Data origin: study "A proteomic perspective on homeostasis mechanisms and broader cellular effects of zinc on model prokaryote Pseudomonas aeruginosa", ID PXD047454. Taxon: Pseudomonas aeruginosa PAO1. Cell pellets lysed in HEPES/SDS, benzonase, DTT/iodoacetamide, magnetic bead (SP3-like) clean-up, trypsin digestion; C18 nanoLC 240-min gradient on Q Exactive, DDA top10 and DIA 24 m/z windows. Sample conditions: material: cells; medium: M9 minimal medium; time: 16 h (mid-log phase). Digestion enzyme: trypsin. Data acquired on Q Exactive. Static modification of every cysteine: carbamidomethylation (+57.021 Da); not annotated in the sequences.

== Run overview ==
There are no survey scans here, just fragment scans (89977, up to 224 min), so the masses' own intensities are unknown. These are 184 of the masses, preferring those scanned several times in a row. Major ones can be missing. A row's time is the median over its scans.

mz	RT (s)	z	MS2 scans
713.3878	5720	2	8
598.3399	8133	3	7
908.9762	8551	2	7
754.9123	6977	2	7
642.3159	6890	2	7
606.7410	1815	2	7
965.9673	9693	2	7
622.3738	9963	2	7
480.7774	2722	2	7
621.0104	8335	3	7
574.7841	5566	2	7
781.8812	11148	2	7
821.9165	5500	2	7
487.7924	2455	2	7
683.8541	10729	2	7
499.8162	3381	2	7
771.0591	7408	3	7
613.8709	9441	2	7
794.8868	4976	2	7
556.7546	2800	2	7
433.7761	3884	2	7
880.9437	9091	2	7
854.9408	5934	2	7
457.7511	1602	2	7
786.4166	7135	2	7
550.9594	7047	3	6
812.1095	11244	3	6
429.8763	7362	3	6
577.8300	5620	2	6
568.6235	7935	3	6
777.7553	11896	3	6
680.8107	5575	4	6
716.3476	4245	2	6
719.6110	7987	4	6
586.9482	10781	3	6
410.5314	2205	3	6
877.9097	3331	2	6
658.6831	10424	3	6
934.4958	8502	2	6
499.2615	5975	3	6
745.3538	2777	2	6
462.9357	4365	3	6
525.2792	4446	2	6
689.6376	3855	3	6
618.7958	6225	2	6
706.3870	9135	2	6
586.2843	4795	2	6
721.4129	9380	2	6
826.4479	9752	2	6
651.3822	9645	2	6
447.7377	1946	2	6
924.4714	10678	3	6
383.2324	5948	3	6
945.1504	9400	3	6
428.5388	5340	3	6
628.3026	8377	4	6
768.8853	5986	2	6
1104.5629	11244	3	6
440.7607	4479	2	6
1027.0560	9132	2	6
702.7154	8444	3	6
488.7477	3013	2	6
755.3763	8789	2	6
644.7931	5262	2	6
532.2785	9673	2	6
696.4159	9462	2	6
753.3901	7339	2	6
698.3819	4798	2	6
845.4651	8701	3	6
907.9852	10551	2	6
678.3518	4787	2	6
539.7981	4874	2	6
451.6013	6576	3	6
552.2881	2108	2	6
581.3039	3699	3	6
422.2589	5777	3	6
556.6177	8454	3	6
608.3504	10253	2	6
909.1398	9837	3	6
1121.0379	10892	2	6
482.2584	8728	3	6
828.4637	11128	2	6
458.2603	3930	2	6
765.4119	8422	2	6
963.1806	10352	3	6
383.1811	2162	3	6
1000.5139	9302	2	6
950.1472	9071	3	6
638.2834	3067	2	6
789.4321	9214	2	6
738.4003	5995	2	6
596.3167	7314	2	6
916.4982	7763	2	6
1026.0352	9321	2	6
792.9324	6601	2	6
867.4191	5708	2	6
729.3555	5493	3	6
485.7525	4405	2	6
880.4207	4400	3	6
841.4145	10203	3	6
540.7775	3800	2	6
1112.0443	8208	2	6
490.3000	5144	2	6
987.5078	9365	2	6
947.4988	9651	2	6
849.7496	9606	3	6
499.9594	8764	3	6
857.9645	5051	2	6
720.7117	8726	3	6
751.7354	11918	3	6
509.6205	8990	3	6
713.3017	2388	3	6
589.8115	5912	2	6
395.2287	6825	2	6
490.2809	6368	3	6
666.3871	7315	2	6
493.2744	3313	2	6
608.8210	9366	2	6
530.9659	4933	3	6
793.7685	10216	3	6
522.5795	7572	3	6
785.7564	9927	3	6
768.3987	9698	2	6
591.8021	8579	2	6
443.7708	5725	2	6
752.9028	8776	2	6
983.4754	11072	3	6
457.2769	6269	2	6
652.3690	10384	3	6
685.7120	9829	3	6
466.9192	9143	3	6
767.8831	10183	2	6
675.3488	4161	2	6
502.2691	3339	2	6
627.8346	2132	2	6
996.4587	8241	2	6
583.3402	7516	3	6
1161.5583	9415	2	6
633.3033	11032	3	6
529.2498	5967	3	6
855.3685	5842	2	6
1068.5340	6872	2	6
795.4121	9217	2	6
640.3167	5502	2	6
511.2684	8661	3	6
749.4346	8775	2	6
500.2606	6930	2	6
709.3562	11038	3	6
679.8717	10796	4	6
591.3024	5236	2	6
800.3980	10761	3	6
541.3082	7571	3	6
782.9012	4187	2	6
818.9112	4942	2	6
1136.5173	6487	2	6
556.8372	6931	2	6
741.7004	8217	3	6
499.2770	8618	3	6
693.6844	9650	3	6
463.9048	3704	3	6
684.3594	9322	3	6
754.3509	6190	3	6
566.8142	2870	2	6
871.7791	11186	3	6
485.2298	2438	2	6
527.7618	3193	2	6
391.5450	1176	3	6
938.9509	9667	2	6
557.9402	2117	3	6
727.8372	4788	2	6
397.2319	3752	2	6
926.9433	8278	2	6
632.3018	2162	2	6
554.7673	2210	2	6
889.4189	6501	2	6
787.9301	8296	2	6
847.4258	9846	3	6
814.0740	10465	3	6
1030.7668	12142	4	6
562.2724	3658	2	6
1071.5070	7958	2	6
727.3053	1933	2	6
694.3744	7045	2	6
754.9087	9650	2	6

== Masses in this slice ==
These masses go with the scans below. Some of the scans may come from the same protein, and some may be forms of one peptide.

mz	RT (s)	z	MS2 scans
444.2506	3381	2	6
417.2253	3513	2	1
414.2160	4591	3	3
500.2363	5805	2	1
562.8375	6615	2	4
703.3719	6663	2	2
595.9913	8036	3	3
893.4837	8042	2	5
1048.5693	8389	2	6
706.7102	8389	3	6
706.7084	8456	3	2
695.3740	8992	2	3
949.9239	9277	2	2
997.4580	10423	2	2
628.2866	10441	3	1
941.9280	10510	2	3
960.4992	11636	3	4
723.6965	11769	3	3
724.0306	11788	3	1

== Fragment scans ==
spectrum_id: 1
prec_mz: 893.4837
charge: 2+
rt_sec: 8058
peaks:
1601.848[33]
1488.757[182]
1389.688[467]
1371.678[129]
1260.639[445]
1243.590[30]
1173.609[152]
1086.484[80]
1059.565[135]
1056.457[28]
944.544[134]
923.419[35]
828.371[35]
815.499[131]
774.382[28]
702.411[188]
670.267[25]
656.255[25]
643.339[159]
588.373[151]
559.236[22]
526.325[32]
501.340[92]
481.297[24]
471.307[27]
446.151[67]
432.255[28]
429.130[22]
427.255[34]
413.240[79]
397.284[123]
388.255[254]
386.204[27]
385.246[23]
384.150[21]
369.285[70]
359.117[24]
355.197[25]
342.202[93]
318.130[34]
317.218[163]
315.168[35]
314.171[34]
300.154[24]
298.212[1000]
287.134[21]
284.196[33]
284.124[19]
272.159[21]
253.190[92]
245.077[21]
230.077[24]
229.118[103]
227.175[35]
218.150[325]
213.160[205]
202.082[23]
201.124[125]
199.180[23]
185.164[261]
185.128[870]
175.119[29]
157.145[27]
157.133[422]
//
Assignment: AILVESNDELNSLAVAK (0.99)
Protein: Electron transfer flavoprotein subunit beta (etfB, Q9HZP6)
Fragment annotation: 157.133 (a2), 185.128 (b2), 185.164 (internal LV-CO), 199.180 (internal IL-CO), 201.124 (y2-NH3), 202.082 (internal SN), 213.160 (internal LV), 218.150 (y2), 227.175 (internal IL), 229.118 (internal VE), 230.077 (internal ND), 245.077 (internal DE), 272.159 (internal SLA), 284.196 (internal LAV), 298.212 (b3), 315.168 (internal LNS), 317.218 (y3), 342.202 (internal LVE), 359.117 (internal NDE), 369.285 (a4), 386.204 (internal NSLA), 388.255 (y4), 397.284 (b4), 446.151 (internal ESND), 501.340 (y5), 526.325 (b5), 588.373 (y6), 702.411 (y7), 815.499 (y8), 944.544 (y9), 1059.565 (y10), 1173.609 (y11), 1260.639 (y12), 1371.678 (y13-H2O), 1389.688 (y13), 1488.757 (y14), 1601.848 (y15)

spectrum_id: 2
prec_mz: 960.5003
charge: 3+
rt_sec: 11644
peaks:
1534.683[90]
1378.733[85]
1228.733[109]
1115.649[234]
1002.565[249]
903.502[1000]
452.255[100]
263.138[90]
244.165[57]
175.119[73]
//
Assignment: SGSADDASFLLTNADSVIIVPGYGLAVAR (0.60)
Protein: NAD(P) transhydrogenase subunit beta (pntB, Q9I6T9), if the peptide is right
Fragment annotation: 175.119 (y1), 452.255 (y9++), 903.502 (y9), 1002.565 (y10), 1115.649 (y11), 1228.733 (y12), 1534.683 (b16-H2O)

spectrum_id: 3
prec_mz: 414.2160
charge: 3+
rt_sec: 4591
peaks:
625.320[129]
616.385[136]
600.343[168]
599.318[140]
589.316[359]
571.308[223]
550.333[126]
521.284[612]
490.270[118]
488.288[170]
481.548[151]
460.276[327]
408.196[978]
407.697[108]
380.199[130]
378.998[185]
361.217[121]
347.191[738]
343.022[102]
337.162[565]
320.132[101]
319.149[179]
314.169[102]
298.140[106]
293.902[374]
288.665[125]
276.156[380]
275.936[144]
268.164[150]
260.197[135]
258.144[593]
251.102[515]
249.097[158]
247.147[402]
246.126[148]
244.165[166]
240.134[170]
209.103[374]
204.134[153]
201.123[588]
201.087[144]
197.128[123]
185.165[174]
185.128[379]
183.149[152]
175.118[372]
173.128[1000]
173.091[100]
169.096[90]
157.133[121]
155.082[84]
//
Assignment: AQHALMELAEK (0.99)
Protein: NAD(P) transhydrogenase subunit beta (pntB, Q9I6T9)
Fragment annotation: 258.144 (y2-H2O), 276.156 (y2), 314.169 (internal ELA), 319.149 (b3-H2O), 320.132 (b3-NH3), 337.162 (b3), 347.191 (y3), 408.196 (b4), 460.276 (y4), 521.284 (b5), 571.308 (y5-H2O), 589.316 (y5)

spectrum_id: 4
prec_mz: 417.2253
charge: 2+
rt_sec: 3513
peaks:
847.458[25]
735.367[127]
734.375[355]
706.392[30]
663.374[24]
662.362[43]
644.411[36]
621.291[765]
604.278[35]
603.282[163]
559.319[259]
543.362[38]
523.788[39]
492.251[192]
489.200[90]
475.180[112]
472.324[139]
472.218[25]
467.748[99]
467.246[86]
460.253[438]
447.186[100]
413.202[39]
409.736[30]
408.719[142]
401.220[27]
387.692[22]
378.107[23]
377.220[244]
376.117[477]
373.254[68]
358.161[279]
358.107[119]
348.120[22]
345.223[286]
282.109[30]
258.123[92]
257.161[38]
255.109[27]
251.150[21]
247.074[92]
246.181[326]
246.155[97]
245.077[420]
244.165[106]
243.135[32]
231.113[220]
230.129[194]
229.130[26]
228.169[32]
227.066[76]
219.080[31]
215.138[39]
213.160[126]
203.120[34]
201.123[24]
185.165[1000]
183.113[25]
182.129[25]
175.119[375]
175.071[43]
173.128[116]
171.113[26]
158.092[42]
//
Assignment: VIEDMVK (0.98)
Protein: NAD(P) transhydrogenase subunit beta (pntB, Q9I6T9)
Fragment annotation: 185.165 (a2), 213.160 (b2), 228.169 (y2-H2O), 246.181 (y2), 358.107 (internal EDM-H2O), 358.161 (internal IED), 376.117 (internal EDM), 377.220 (y3), 489.200 (internal IEDM), 492.251 (y4), 603.282 (y5-H2O), 621.291 (y5), 734.375 (y6)
Likely interfering peptide: QFVDVAR [z=2] - 175.119 (y1), 246.155 (y2), 345.223 (y3), 460.253 (y4), 559.319 (y5), 706.392 (y6)

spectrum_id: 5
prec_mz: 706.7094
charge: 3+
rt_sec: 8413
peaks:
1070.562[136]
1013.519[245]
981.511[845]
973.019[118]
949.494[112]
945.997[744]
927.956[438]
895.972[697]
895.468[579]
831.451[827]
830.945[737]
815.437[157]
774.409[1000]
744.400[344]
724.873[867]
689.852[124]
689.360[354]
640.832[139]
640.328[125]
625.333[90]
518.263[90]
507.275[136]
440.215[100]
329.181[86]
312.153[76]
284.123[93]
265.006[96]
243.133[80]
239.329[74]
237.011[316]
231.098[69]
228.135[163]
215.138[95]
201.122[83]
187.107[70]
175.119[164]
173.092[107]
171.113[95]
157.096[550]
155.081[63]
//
Assignment: no peptide assigned

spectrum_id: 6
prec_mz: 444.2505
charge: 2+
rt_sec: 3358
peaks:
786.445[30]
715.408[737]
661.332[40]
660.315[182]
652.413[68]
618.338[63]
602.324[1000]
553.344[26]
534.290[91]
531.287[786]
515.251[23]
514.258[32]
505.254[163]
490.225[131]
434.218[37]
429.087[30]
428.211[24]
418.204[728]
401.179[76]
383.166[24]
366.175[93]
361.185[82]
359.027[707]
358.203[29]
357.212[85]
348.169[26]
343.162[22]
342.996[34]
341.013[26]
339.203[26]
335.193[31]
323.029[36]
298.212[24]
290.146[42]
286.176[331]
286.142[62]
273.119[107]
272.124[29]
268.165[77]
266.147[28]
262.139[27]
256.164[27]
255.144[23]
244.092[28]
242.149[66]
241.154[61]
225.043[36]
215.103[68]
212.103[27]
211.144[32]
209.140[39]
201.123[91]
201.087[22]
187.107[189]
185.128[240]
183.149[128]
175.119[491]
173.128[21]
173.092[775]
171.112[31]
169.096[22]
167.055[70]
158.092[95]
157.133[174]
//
Assignment: TALALGADR (0.99)
Protein: Electron transfer flavoprotein subunit beta (etfB, Q9HZP6)
Fragment annotation: 157.133 (internal AL-CO), 158.092 (y1-NH3), 171.112 (internal LG), 173.092 (b2), 175.119 (y1), 185.128 (internal AL), 242.149 (internal ALG), 244.092 (internal GAD), 256.164 (internal ALA), 266.147 (y5++), 268.165 (b3-H2O), 273.119 (y2-NH3), 286.176 (b3), 290.146 (y2), 298.212 (internal LAL), 339.203 (b4-H2O), 357.212 (b4), 361.185 (y3), 401.179 (y4-NH3), 418.204 (y4), 514.258 (y5-NH3), 531.287 (y5), 602.324 (y6), 715.408 (y7), 786.445 (y8)

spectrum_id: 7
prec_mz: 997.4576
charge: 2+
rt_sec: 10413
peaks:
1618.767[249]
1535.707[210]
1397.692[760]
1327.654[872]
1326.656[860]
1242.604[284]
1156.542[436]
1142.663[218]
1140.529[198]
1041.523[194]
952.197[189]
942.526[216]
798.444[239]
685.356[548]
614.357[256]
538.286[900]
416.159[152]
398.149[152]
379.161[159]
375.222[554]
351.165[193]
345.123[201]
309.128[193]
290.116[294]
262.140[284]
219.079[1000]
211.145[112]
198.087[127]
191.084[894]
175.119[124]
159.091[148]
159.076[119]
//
Assignment: SMASGYAGLDNELFYLDK (0.90)
Protein: NAD(P) transhydrogenase subunit beta (pntB, Q9I6T9)
Fragment annotation: 159.076 (internal AS), 191.084 (a2), 219.079 (b2), 262.140 (y2), 290.116 (b3), 375.222 (y3), 379.161 (internal ASGY), 416.159 (b5-H2O), 538.286 (y4), 685.356 (y5), 798.444 (y6), 1041.523 (y8), 1156.542 (y9), 1326.656 (y11), 1327.654 (y11 isotope), 1397.692 (y12)

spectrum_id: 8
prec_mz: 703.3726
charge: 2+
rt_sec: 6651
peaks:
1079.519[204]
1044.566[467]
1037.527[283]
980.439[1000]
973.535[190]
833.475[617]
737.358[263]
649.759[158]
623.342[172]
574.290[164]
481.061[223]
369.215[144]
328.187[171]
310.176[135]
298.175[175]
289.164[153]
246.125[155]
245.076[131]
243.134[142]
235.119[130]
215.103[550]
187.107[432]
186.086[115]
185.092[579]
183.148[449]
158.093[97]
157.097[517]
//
Assignment: SPIAGM[Oxidation]PILEAYK (0.99)
Protein: NAD(P) transhydrogenase subunit beta (pntB, Q9I6T9)
Fragment annotation: 157.097 (a2), 185.092 (b2), 298.175 (b3), 310.176 (y2), 369.215 (b4), 623.342 (y5), 833.475 (y7), 973.535 (y9-CH4SO), 1037.527 (y9), 1044.566 (y10-CH4SO)

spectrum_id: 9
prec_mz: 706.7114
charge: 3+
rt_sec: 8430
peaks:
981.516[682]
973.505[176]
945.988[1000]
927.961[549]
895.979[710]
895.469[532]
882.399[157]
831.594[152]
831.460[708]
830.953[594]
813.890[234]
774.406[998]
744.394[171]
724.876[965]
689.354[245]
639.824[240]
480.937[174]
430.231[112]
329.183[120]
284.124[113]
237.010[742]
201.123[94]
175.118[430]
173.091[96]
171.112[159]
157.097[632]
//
Assignment: GVATEIVAVSVGPTAAQEQLR plus a sodium ion in place of a proton (+21.982 Da), site not determined (0.40)
Protein: Electron transfer flavoprotein subunit beta (etfB, Q9HZP6), if the peptide is right
Fragment annotation: 157.097 (b2), 171.112 (internal VA), 173.091 (internal AT), 175.118 (y1), 329.183 (b4), 639.824 (y12++), 689.354 (y13++), 724.876 (y14++), 774.406 (y15++), 830.953 (y16++), 831.460 (y16++ isotope), 895.469 (y17++), 945.988 (y18++), 981.516 (y19++)

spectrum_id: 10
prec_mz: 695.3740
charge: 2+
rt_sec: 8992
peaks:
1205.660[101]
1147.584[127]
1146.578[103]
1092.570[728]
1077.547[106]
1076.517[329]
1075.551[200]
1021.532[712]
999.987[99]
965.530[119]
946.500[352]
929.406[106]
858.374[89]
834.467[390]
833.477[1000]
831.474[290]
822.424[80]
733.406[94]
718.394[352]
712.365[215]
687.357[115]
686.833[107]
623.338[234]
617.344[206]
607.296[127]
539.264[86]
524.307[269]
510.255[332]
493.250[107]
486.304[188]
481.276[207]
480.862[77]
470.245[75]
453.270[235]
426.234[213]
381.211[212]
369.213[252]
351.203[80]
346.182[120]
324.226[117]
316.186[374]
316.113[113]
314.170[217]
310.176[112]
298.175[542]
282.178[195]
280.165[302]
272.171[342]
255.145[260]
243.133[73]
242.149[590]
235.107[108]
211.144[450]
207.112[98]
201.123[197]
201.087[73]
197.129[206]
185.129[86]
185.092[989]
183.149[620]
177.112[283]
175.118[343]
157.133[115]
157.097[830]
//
Against scan 8, this peptide measures about 16.00 Da lighter. Recurring here: scan 8's b2, b3, b4, y2, y5 and y7. Shifted by that mass: scan 8's y9 to 1021.532.
Assignment: SPIAGMPILEAYK (0.99)
Protein: NAD(P) transhydrogenase subunit beta (pntB, Q9I6T9)
Fragment annotation: 157.097 (a2), 157.133 (internal IA-CO), 183.149 (internal PI-CO), 185.092 (b2), 185.129 (internal IA), 201.087 (internal EA), 207.112 (internal AY-CO), 211.144 (internal PI), 235.107 (internal AY), 242.149 (internal IAG), 243.133 (internal LE), 280.165 (b3-H2O), 282.178 (internal PIA), 298.175 (b3), 310.176 (y2), 314.170 (internal LEA), 324.226 (internal PIL), 351.203 (b4-H2O), 369.213 (b4), 381.211 (y3), 426.234 (b5), 453.270 (internal PILE), 470.245 (internal PIAGM), 510.255 (y4), 524.307 (internal PILEA), 539.264 (b6-H2O), 623.338 (y5), 833.477 (y7), 946.500 (y8-H2O), 1021.532 (y9), 1075.551 (y10-NH3), 1092.570 (y10), 1205.660 (y11)

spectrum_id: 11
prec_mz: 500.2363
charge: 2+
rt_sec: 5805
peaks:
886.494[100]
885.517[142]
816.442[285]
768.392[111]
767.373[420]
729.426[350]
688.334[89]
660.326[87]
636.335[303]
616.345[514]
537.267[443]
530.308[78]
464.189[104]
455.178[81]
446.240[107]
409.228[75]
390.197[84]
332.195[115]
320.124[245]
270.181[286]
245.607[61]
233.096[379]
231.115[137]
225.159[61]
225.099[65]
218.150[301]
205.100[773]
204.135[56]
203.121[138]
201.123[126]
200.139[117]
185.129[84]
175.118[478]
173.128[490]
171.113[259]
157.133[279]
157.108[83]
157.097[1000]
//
Assignment: TMMVFGDAK (0.99)
Protein: NAD(P) transhydrogenase subunit beta (pntB, Q9I6T9)
Fragment annotation: 200.139 (y2-H2O), 201.123 (y2-NH3), 205.100 (a2), 218.150 (y2), 233.096 (b2), 320.124 (internal FGD), 390.197 (y4), 537.267 (y5), 636.335 (y6), 767.373 (y7)
Likely interfering peptide: IGVLGLNGAGK [z=2] - 171.113 (b2), 204.135 (y2), 270.181 (b3), 332.195 (y4), 616.345 (y7), 729.426 (y8), 885.517 (y10)

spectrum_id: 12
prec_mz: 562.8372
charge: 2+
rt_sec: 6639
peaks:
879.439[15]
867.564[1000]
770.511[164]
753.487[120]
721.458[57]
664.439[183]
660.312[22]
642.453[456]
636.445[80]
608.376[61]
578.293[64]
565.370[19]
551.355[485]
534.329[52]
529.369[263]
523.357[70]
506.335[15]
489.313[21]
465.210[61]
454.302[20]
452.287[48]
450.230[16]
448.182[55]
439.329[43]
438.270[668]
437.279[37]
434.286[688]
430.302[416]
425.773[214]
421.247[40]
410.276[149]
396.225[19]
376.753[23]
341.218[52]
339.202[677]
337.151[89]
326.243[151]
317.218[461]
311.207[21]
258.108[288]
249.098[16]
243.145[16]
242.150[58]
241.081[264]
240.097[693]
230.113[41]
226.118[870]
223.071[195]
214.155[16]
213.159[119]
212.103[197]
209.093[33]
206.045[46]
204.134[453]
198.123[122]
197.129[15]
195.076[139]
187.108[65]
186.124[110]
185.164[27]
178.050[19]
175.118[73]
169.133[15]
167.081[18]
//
Assignment: EQPQLVILGK (0.99)
Protein: Electron transfer flavoprotein subunit beta (etfB, Q9HZP6)
Fragment annotation: 185.164 (internal LV-CO), 186.124 (y2-H2O), 187.108 (y2-NH3), 198.123 (internal QP-CO), 204.134 (y2), 213.159 (internal LV), 214.155 (internal QL-CO), 226.118 (internal QP), 230.113 (a2), 240.097 (b2-H2O), 241.081 (b2-NH3), 242.150 (internal QL), 258.108 (b2), 317.218 (y3), 326.243 (internal LVI), 337.151 (b3-H2O), 339.202 (internal PQL), 341.218 (internal QLV), 425.773 (y8-NH3++), 430.302 (y4), 434.286 (y8++), 438.270 (internal PQLV), 439.329 (internal LVIL), 454.302 (internal QLVI), 465.210 (b4-H2O), 529.369 (y5), 551.355 (internal PQLVI), 578.293 (b5-H2O), 642.453 (y6), 664.439 (internal PQLVIL), 753.487 (y7-NH3), 770.511 (y7), 867.564 (y8)

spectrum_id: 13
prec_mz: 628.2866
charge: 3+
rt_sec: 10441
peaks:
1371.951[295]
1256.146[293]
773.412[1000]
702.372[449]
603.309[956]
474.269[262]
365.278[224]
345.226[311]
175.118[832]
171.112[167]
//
Assignment: MSMNPFCEIAVEEAVR (0.90)
Protein: Electron transfer flavoprotein subunit beta (etfB, Q9HZP6)
Fragment annotation: 171.112 (internal AV), 175.118 (y1), 345.226 (y3), 474.269 (y4), 603.309 (y5), 702.372 (y6), 773.412 (y7)

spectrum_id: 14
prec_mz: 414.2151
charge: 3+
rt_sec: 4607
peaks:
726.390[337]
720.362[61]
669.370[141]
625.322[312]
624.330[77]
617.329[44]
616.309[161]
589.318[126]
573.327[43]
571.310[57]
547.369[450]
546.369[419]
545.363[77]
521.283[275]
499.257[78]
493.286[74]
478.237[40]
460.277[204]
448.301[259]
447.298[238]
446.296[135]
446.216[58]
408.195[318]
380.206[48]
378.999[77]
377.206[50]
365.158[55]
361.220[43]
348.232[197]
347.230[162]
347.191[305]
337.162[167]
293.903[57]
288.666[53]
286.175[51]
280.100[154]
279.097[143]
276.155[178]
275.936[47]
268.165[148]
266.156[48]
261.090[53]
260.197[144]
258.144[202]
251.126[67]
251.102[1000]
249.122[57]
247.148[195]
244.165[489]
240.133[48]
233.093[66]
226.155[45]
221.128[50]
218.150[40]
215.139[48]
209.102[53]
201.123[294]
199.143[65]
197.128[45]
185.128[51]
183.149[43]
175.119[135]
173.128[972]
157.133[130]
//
The same precursor as scan 3 and at about the same time. Recurring here: that scan's b3, b4, b5, y2, y3, y4 and y5.
Assignment: AQHALMELAEK (0.99)
Protein: NAD(P) transhydrogenase subunit beta (pntB, Q9I6T9)
Fragment annotation: 258.144 (y2-H2O), 276.155 (y2), 337.162 (b3), 347.191 (y3), 380.206 (a4), 408.195 (b4), 460.277 (y4), 493.286 (a5), 521.283 (b5), 571.310 (y5-H2O), 589.318 (y5), 720.362 (y6)

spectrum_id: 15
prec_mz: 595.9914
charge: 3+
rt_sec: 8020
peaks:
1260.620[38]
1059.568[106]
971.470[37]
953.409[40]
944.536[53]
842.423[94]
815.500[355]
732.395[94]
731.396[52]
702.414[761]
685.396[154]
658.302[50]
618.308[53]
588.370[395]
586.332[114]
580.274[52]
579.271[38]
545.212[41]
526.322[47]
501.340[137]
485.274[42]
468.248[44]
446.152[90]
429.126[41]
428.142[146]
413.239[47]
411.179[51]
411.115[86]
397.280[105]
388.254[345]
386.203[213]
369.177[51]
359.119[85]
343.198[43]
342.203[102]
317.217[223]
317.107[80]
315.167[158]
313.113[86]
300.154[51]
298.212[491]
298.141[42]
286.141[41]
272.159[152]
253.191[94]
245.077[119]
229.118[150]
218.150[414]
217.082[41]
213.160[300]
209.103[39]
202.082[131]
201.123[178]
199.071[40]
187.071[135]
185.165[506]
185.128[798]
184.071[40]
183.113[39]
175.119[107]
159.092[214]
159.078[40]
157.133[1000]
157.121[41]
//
The same neutral mass as scan 1, in a different charge state. The peaks in common include that scan's y3, y4, y5, y6, y7, y8, y9 and y10.
Assignment: AILVESNDELNSLAVAK (0.99)
Protein: Electron transfer flavoprotein subunit beta (etfB, Q9HZP6)
Fragment annotation: 157.133 (a2), 184.071 (internal SN-H2O), 185.128 (b2), 185.165 (internal LV-CO), 199.071 (internal ES-H2O), 201.123 (y2-NH3), 202.082 (internal SN), 213.160 (internal LV), 217.082 (internal ES), 218.150 (y2), 229.118 (internal VE), 245.077 (internal DE), 272.159 (internal SLA), 298.212 (b3), 315.167 (internal LNS), 317.107 (internal SND), 317.217 (y3), 342.203 (internal LVE), 343.198 (y7-NH3++), 359.119 (internal NDE), 386.203 (internal NSLA), 388.254 (y4), 397.280 (b4), 446.152 (internal ESND), 501.340 (y5), 526.322 (b5), 588.370 (y6), 685.396 (y7-NH3), 702.414 (y7), 815.500 (y8), 842.423 (b8), 944.536 (y9), 971.470 (b9), 1059.568 (y10)

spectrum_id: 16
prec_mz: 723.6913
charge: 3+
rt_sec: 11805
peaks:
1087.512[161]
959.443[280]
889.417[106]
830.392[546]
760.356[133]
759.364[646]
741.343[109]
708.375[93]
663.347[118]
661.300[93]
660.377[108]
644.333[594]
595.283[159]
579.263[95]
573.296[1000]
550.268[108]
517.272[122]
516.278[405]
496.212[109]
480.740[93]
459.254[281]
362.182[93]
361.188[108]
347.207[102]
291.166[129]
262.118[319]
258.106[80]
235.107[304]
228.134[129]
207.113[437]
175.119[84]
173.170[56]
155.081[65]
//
Assignment: SFFNVILGGFGAEADAGGPAGSK (0.99)
Protein: NAD(P) transhydrogenase subunit beta (pntB, Q9I6T9)
Fragment annotation: 155.081 (internal GP), 207.113 (a2), 228.134 (internal LGG), 235.107 (b2), 258.106 (internal GAE), 262.118 (internal FN), 291.166 (y3), 361.188 (internal FNV), 459.254 (y5), 496.212 (b4), 516.278 (y6), 573.296 (y7), 595.283 (b5), 644.333 (y8), 708.375 (b6), 741.343 (y9-H2O), 759.364 (y9), 830.392 (y10), 959.443 (y11), 1087.512 (y13)

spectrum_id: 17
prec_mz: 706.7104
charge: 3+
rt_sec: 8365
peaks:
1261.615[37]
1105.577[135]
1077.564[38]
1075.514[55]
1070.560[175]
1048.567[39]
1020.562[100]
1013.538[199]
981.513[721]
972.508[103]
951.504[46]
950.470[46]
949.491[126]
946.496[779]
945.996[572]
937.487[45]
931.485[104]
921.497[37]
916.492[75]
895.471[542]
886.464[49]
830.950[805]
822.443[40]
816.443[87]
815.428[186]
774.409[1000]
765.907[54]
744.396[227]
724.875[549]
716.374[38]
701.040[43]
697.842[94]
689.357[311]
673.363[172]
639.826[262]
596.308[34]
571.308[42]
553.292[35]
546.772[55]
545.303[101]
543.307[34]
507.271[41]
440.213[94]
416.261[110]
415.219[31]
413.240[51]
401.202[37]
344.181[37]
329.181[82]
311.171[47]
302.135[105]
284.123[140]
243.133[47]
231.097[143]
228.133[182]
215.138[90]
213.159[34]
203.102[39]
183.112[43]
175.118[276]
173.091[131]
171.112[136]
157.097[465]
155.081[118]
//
Assignment: none found

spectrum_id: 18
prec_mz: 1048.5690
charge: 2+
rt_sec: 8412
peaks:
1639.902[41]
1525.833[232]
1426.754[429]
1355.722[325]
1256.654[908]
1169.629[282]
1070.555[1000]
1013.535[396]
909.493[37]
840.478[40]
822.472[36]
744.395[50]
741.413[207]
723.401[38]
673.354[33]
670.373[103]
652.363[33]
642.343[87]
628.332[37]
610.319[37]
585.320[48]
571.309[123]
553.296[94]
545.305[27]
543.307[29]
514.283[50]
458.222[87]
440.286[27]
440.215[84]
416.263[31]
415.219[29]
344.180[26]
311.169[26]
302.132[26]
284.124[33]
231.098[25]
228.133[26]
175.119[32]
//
Assignment: GVATEIVAVSVGPTAAQEQLR (0.99)
Protein: Electron transfer flavoprotein subunit beta (etfB, Q9HZP6)
Fragment annotation: 175.119 (y1), 228.133 (b3), 231.098 (internal TE), 284.124 (internal ATE-H2O), 302.132 (internal ATE), 311.169 (b4-H2O), 344.180 (internal TEI), 415.219 (internal ATEI), 416.263 (y3), 440.215 (b5-H2O), 458.222 (b5), 545.305 (y4), 553.296 (b6-H2O), 571.309 (b6), 585.320 (y11++), 652.363 (b7-H2O), 670.373 (b7), 673.354 (y5), 723.401 (b8-H2O), 741.413 (b8), 744.395 (y6), 822.472 (b9-H2O), 840.478 (b9), 909.493 (b10-H2O), 1013.535 (y9), 1070.555 (y10), 1169.629 (y11), 1256.654 (y12), 1355.722 (y13), 1426.754 (y14), 1525.833 (y15)

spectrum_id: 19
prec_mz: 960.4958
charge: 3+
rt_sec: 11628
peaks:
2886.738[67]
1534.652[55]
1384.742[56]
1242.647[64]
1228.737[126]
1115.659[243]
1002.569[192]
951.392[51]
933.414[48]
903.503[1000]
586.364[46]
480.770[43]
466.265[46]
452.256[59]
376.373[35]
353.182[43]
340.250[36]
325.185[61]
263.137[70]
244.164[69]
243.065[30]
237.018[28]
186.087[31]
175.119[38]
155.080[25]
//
Assignment: SGSADDASFLLTNADSVIIVPGYGLAVAR (0.90)
Protein: NAD(P) transhydrogenase subunit beta (pntB, Q9I6T9)
Fragment annotation: 155.080 (internal PG), 175.119 (y1), 186.087 (internal NA), 452.256 (y9++), 586.364 (y6), 903.503 (y9), 951.392 (b10), 1002.569 (y10), 1115.659 (y11), 1228.737 (y12), 1534.652 (b16-H2O)

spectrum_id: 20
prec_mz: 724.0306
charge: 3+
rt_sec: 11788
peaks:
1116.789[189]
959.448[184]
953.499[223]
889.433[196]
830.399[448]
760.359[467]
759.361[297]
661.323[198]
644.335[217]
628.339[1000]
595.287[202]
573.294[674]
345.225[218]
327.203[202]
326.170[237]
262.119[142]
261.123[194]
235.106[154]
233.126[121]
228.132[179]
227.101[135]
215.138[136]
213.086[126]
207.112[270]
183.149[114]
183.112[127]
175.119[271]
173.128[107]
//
Assignment: SFFNVILGGFGAEADAGGPAGSK picked at isotope +1 (0.90)
Protein: NAD(P) transhydrogenase subunit beta (pntB, Q9I6T9)
Fragment annotation: 207.112 (a2), 228.132 (internal LGG), 235.106 (b2), 262.119 (internal GGF), 327.203 (internal NVI), 573.294 (y7), 595.287 (b5), 644.335 (y8), 759.361 (y9), 760.359 (y9 isotope), 830.399 (y10), 959.448 (y11)

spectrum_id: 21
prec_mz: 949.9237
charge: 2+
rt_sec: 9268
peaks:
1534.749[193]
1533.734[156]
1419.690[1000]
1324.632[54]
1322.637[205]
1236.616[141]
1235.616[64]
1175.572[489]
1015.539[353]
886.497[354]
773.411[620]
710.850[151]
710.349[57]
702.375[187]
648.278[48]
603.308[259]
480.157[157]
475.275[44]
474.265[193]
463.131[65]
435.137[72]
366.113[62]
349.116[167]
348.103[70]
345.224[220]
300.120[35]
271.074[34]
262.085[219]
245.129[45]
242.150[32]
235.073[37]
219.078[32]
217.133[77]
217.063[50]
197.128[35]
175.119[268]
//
Against scan 13, this peptide measures about 15.99 Da heavier. Recurring here: scan 13's y1, y3, y4, y5, y6 and y7.
Assignment: M[Oxidation]SMNPFCEIAVEEAVR (0.75); else MSM[Oxidation]NPFCEIAVEEAVR (0.20)
Same sequence; the site is what is uncertain.
Protein: Electron transfer flavoprotein subunit beta (etfB, Q9HZP6)
Fragment annotation for the leading candidate: 175.119 (y1), 217.063 (b2-H2O), 217.133 (internal PF-CO), 219.078 (internal SM), 235.073 (b2), 245.129 (internal PF), 345.224 (y3), 348.103 (b3-H2O), 366.113 (b3), 463.131 (b4-NH3), 474.265 (y4), 480.157 (b4), 603.308 (y5), 702.375 (y6), 710.349 (y12++), 773.411 (y7), 886.497 (y8), 1015.539 (y9), 1175.572 (y10), 1322.637 (y11), 1419.690 (y12), 1533.734 (y13), 1534.749 (y13 isotope)

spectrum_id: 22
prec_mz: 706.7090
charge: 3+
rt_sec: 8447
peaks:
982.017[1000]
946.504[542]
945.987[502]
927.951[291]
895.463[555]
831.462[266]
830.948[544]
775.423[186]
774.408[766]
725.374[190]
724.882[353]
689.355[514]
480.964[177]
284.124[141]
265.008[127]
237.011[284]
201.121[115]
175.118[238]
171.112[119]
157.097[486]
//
Assignment: GVATEIVAVSVGPTAAQEQLR and a sodium ion in place of a proton (+21.982 Da), position not fixed by the fragments (0.40)
Protein: Electron transfer flavoprotein subunit beta (etfB, Q9HZP6), if the peptide is right
Fragment annotation: 157.097 (b2), 171.112 (internal VA), 175.118 (y1), 689.355 (y13++), 724.882 (y14++), 774.408 (y15++), 830.948 (y16++), 895.463 (y17++), 945.987 (y18++)

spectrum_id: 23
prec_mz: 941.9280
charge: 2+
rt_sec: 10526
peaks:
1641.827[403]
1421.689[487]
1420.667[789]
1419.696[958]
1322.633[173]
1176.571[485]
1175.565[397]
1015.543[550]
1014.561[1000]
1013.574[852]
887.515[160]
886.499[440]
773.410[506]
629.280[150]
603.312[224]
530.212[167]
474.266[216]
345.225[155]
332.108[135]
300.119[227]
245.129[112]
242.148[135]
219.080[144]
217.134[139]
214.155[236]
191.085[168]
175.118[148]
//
Same neutral mass as scan 13, at another charge. Shared peaks include scan 13's y1, y3, y4, y5 and y7.
Assignment: MSMNPFCEIAVEEAVR (0.99)
Protein: Electron transfer flavoprotein subunit beta (etfB, Q9HZP6)
Fragment annotation: 175.118 (y1), 191.085 (a2), 217.134 (internal PF-CO), 219.080 (b2), 245.129 (internal PF), 332.108 (b3-H2O), 345.225 (y3), 474.266 (y4), 603.312 (y5), 773.410 (y7), 886.499 (y8), 1015.543 (y9), 1175.565 (y10), 1176.571 (y10 isotope), 1322.633 (y11), 1419.696 (y12)

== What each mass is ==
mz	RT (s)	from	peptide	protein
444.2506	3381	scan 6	TALALGADR	etfB
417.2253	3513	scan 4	VIEDMVK	pntB
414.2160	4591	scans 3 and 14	AQHALMELAEK	pntB
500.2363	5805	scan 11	TMMVFGDAK	pntB
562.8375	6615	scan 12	EQPQLVILGK	etfB
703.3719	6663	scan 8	SPIAGM[Oxidation]PILEAYK	pntB
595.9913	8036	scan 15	AILVESNDELNSLAVAK	etfB
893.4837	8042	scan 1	AILVESNDELNSLAVAK	etfB
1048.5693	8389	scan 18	GVATEIVAVSVGPTAAQEQLR	etfB
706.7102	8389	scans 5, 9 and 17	GVATEIVAVSVGPTAAQEQLR plus a sodium ion in place of a proton (+21.982 Da), site not determined (only a guess)	etfB, if the peptide is right
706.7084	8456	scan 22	GVATEIVAVSVGPTAAQEQLR + a sodium ion in place of a proton (+21.982 Da) (site open) (only a guess)	etfB, if the peptide is right
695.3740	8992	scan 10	SPIAGMPILEAYK	pntB
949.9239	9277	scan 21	M[Oxidation]SMNPFCEIAVEEAVR (site uncertain)	etfB
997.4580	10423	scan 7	SMASGYAGLDNELFYLDK	pntB
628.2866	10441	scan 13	MSMNPFCEIAVEEAVR	etfB
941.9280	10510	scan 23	MSMNPFCEIAVEEAVR	etfB
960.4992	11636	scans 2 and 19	SGSADDASFLLTNADSVIIVPGYGLAVAR	pntB
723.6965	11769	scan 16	SFFNVILGGFGAEADAGGPAGSK	pntB
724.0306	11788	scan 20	SFFNVILGGFGAEADAGGPAGSK picked at isotope +1	pntB

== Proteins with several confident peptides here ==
- Scans 1, 6, 12, 13, 15, 18, 21 and 23: 5 peptides of Electron transfer flavoprotein subunit beta (etfB, Q9HZP6). These scans cover residues 33-48, 53-99 and 108-117 of its 249 residues. Scans 9 and 22 may belong here too.
- Scans 3, 4, 7, 8, 10, 11, 14, 16, 19 and 20: 7 peptides of NAD(P) transhydrogenase subunit beta (pntB, Q9I6T9). These scans cover residues 279-301, 308-347, 419-431, 441-467 and 469-475 of its 478 residues. Scan 2 may belong here too.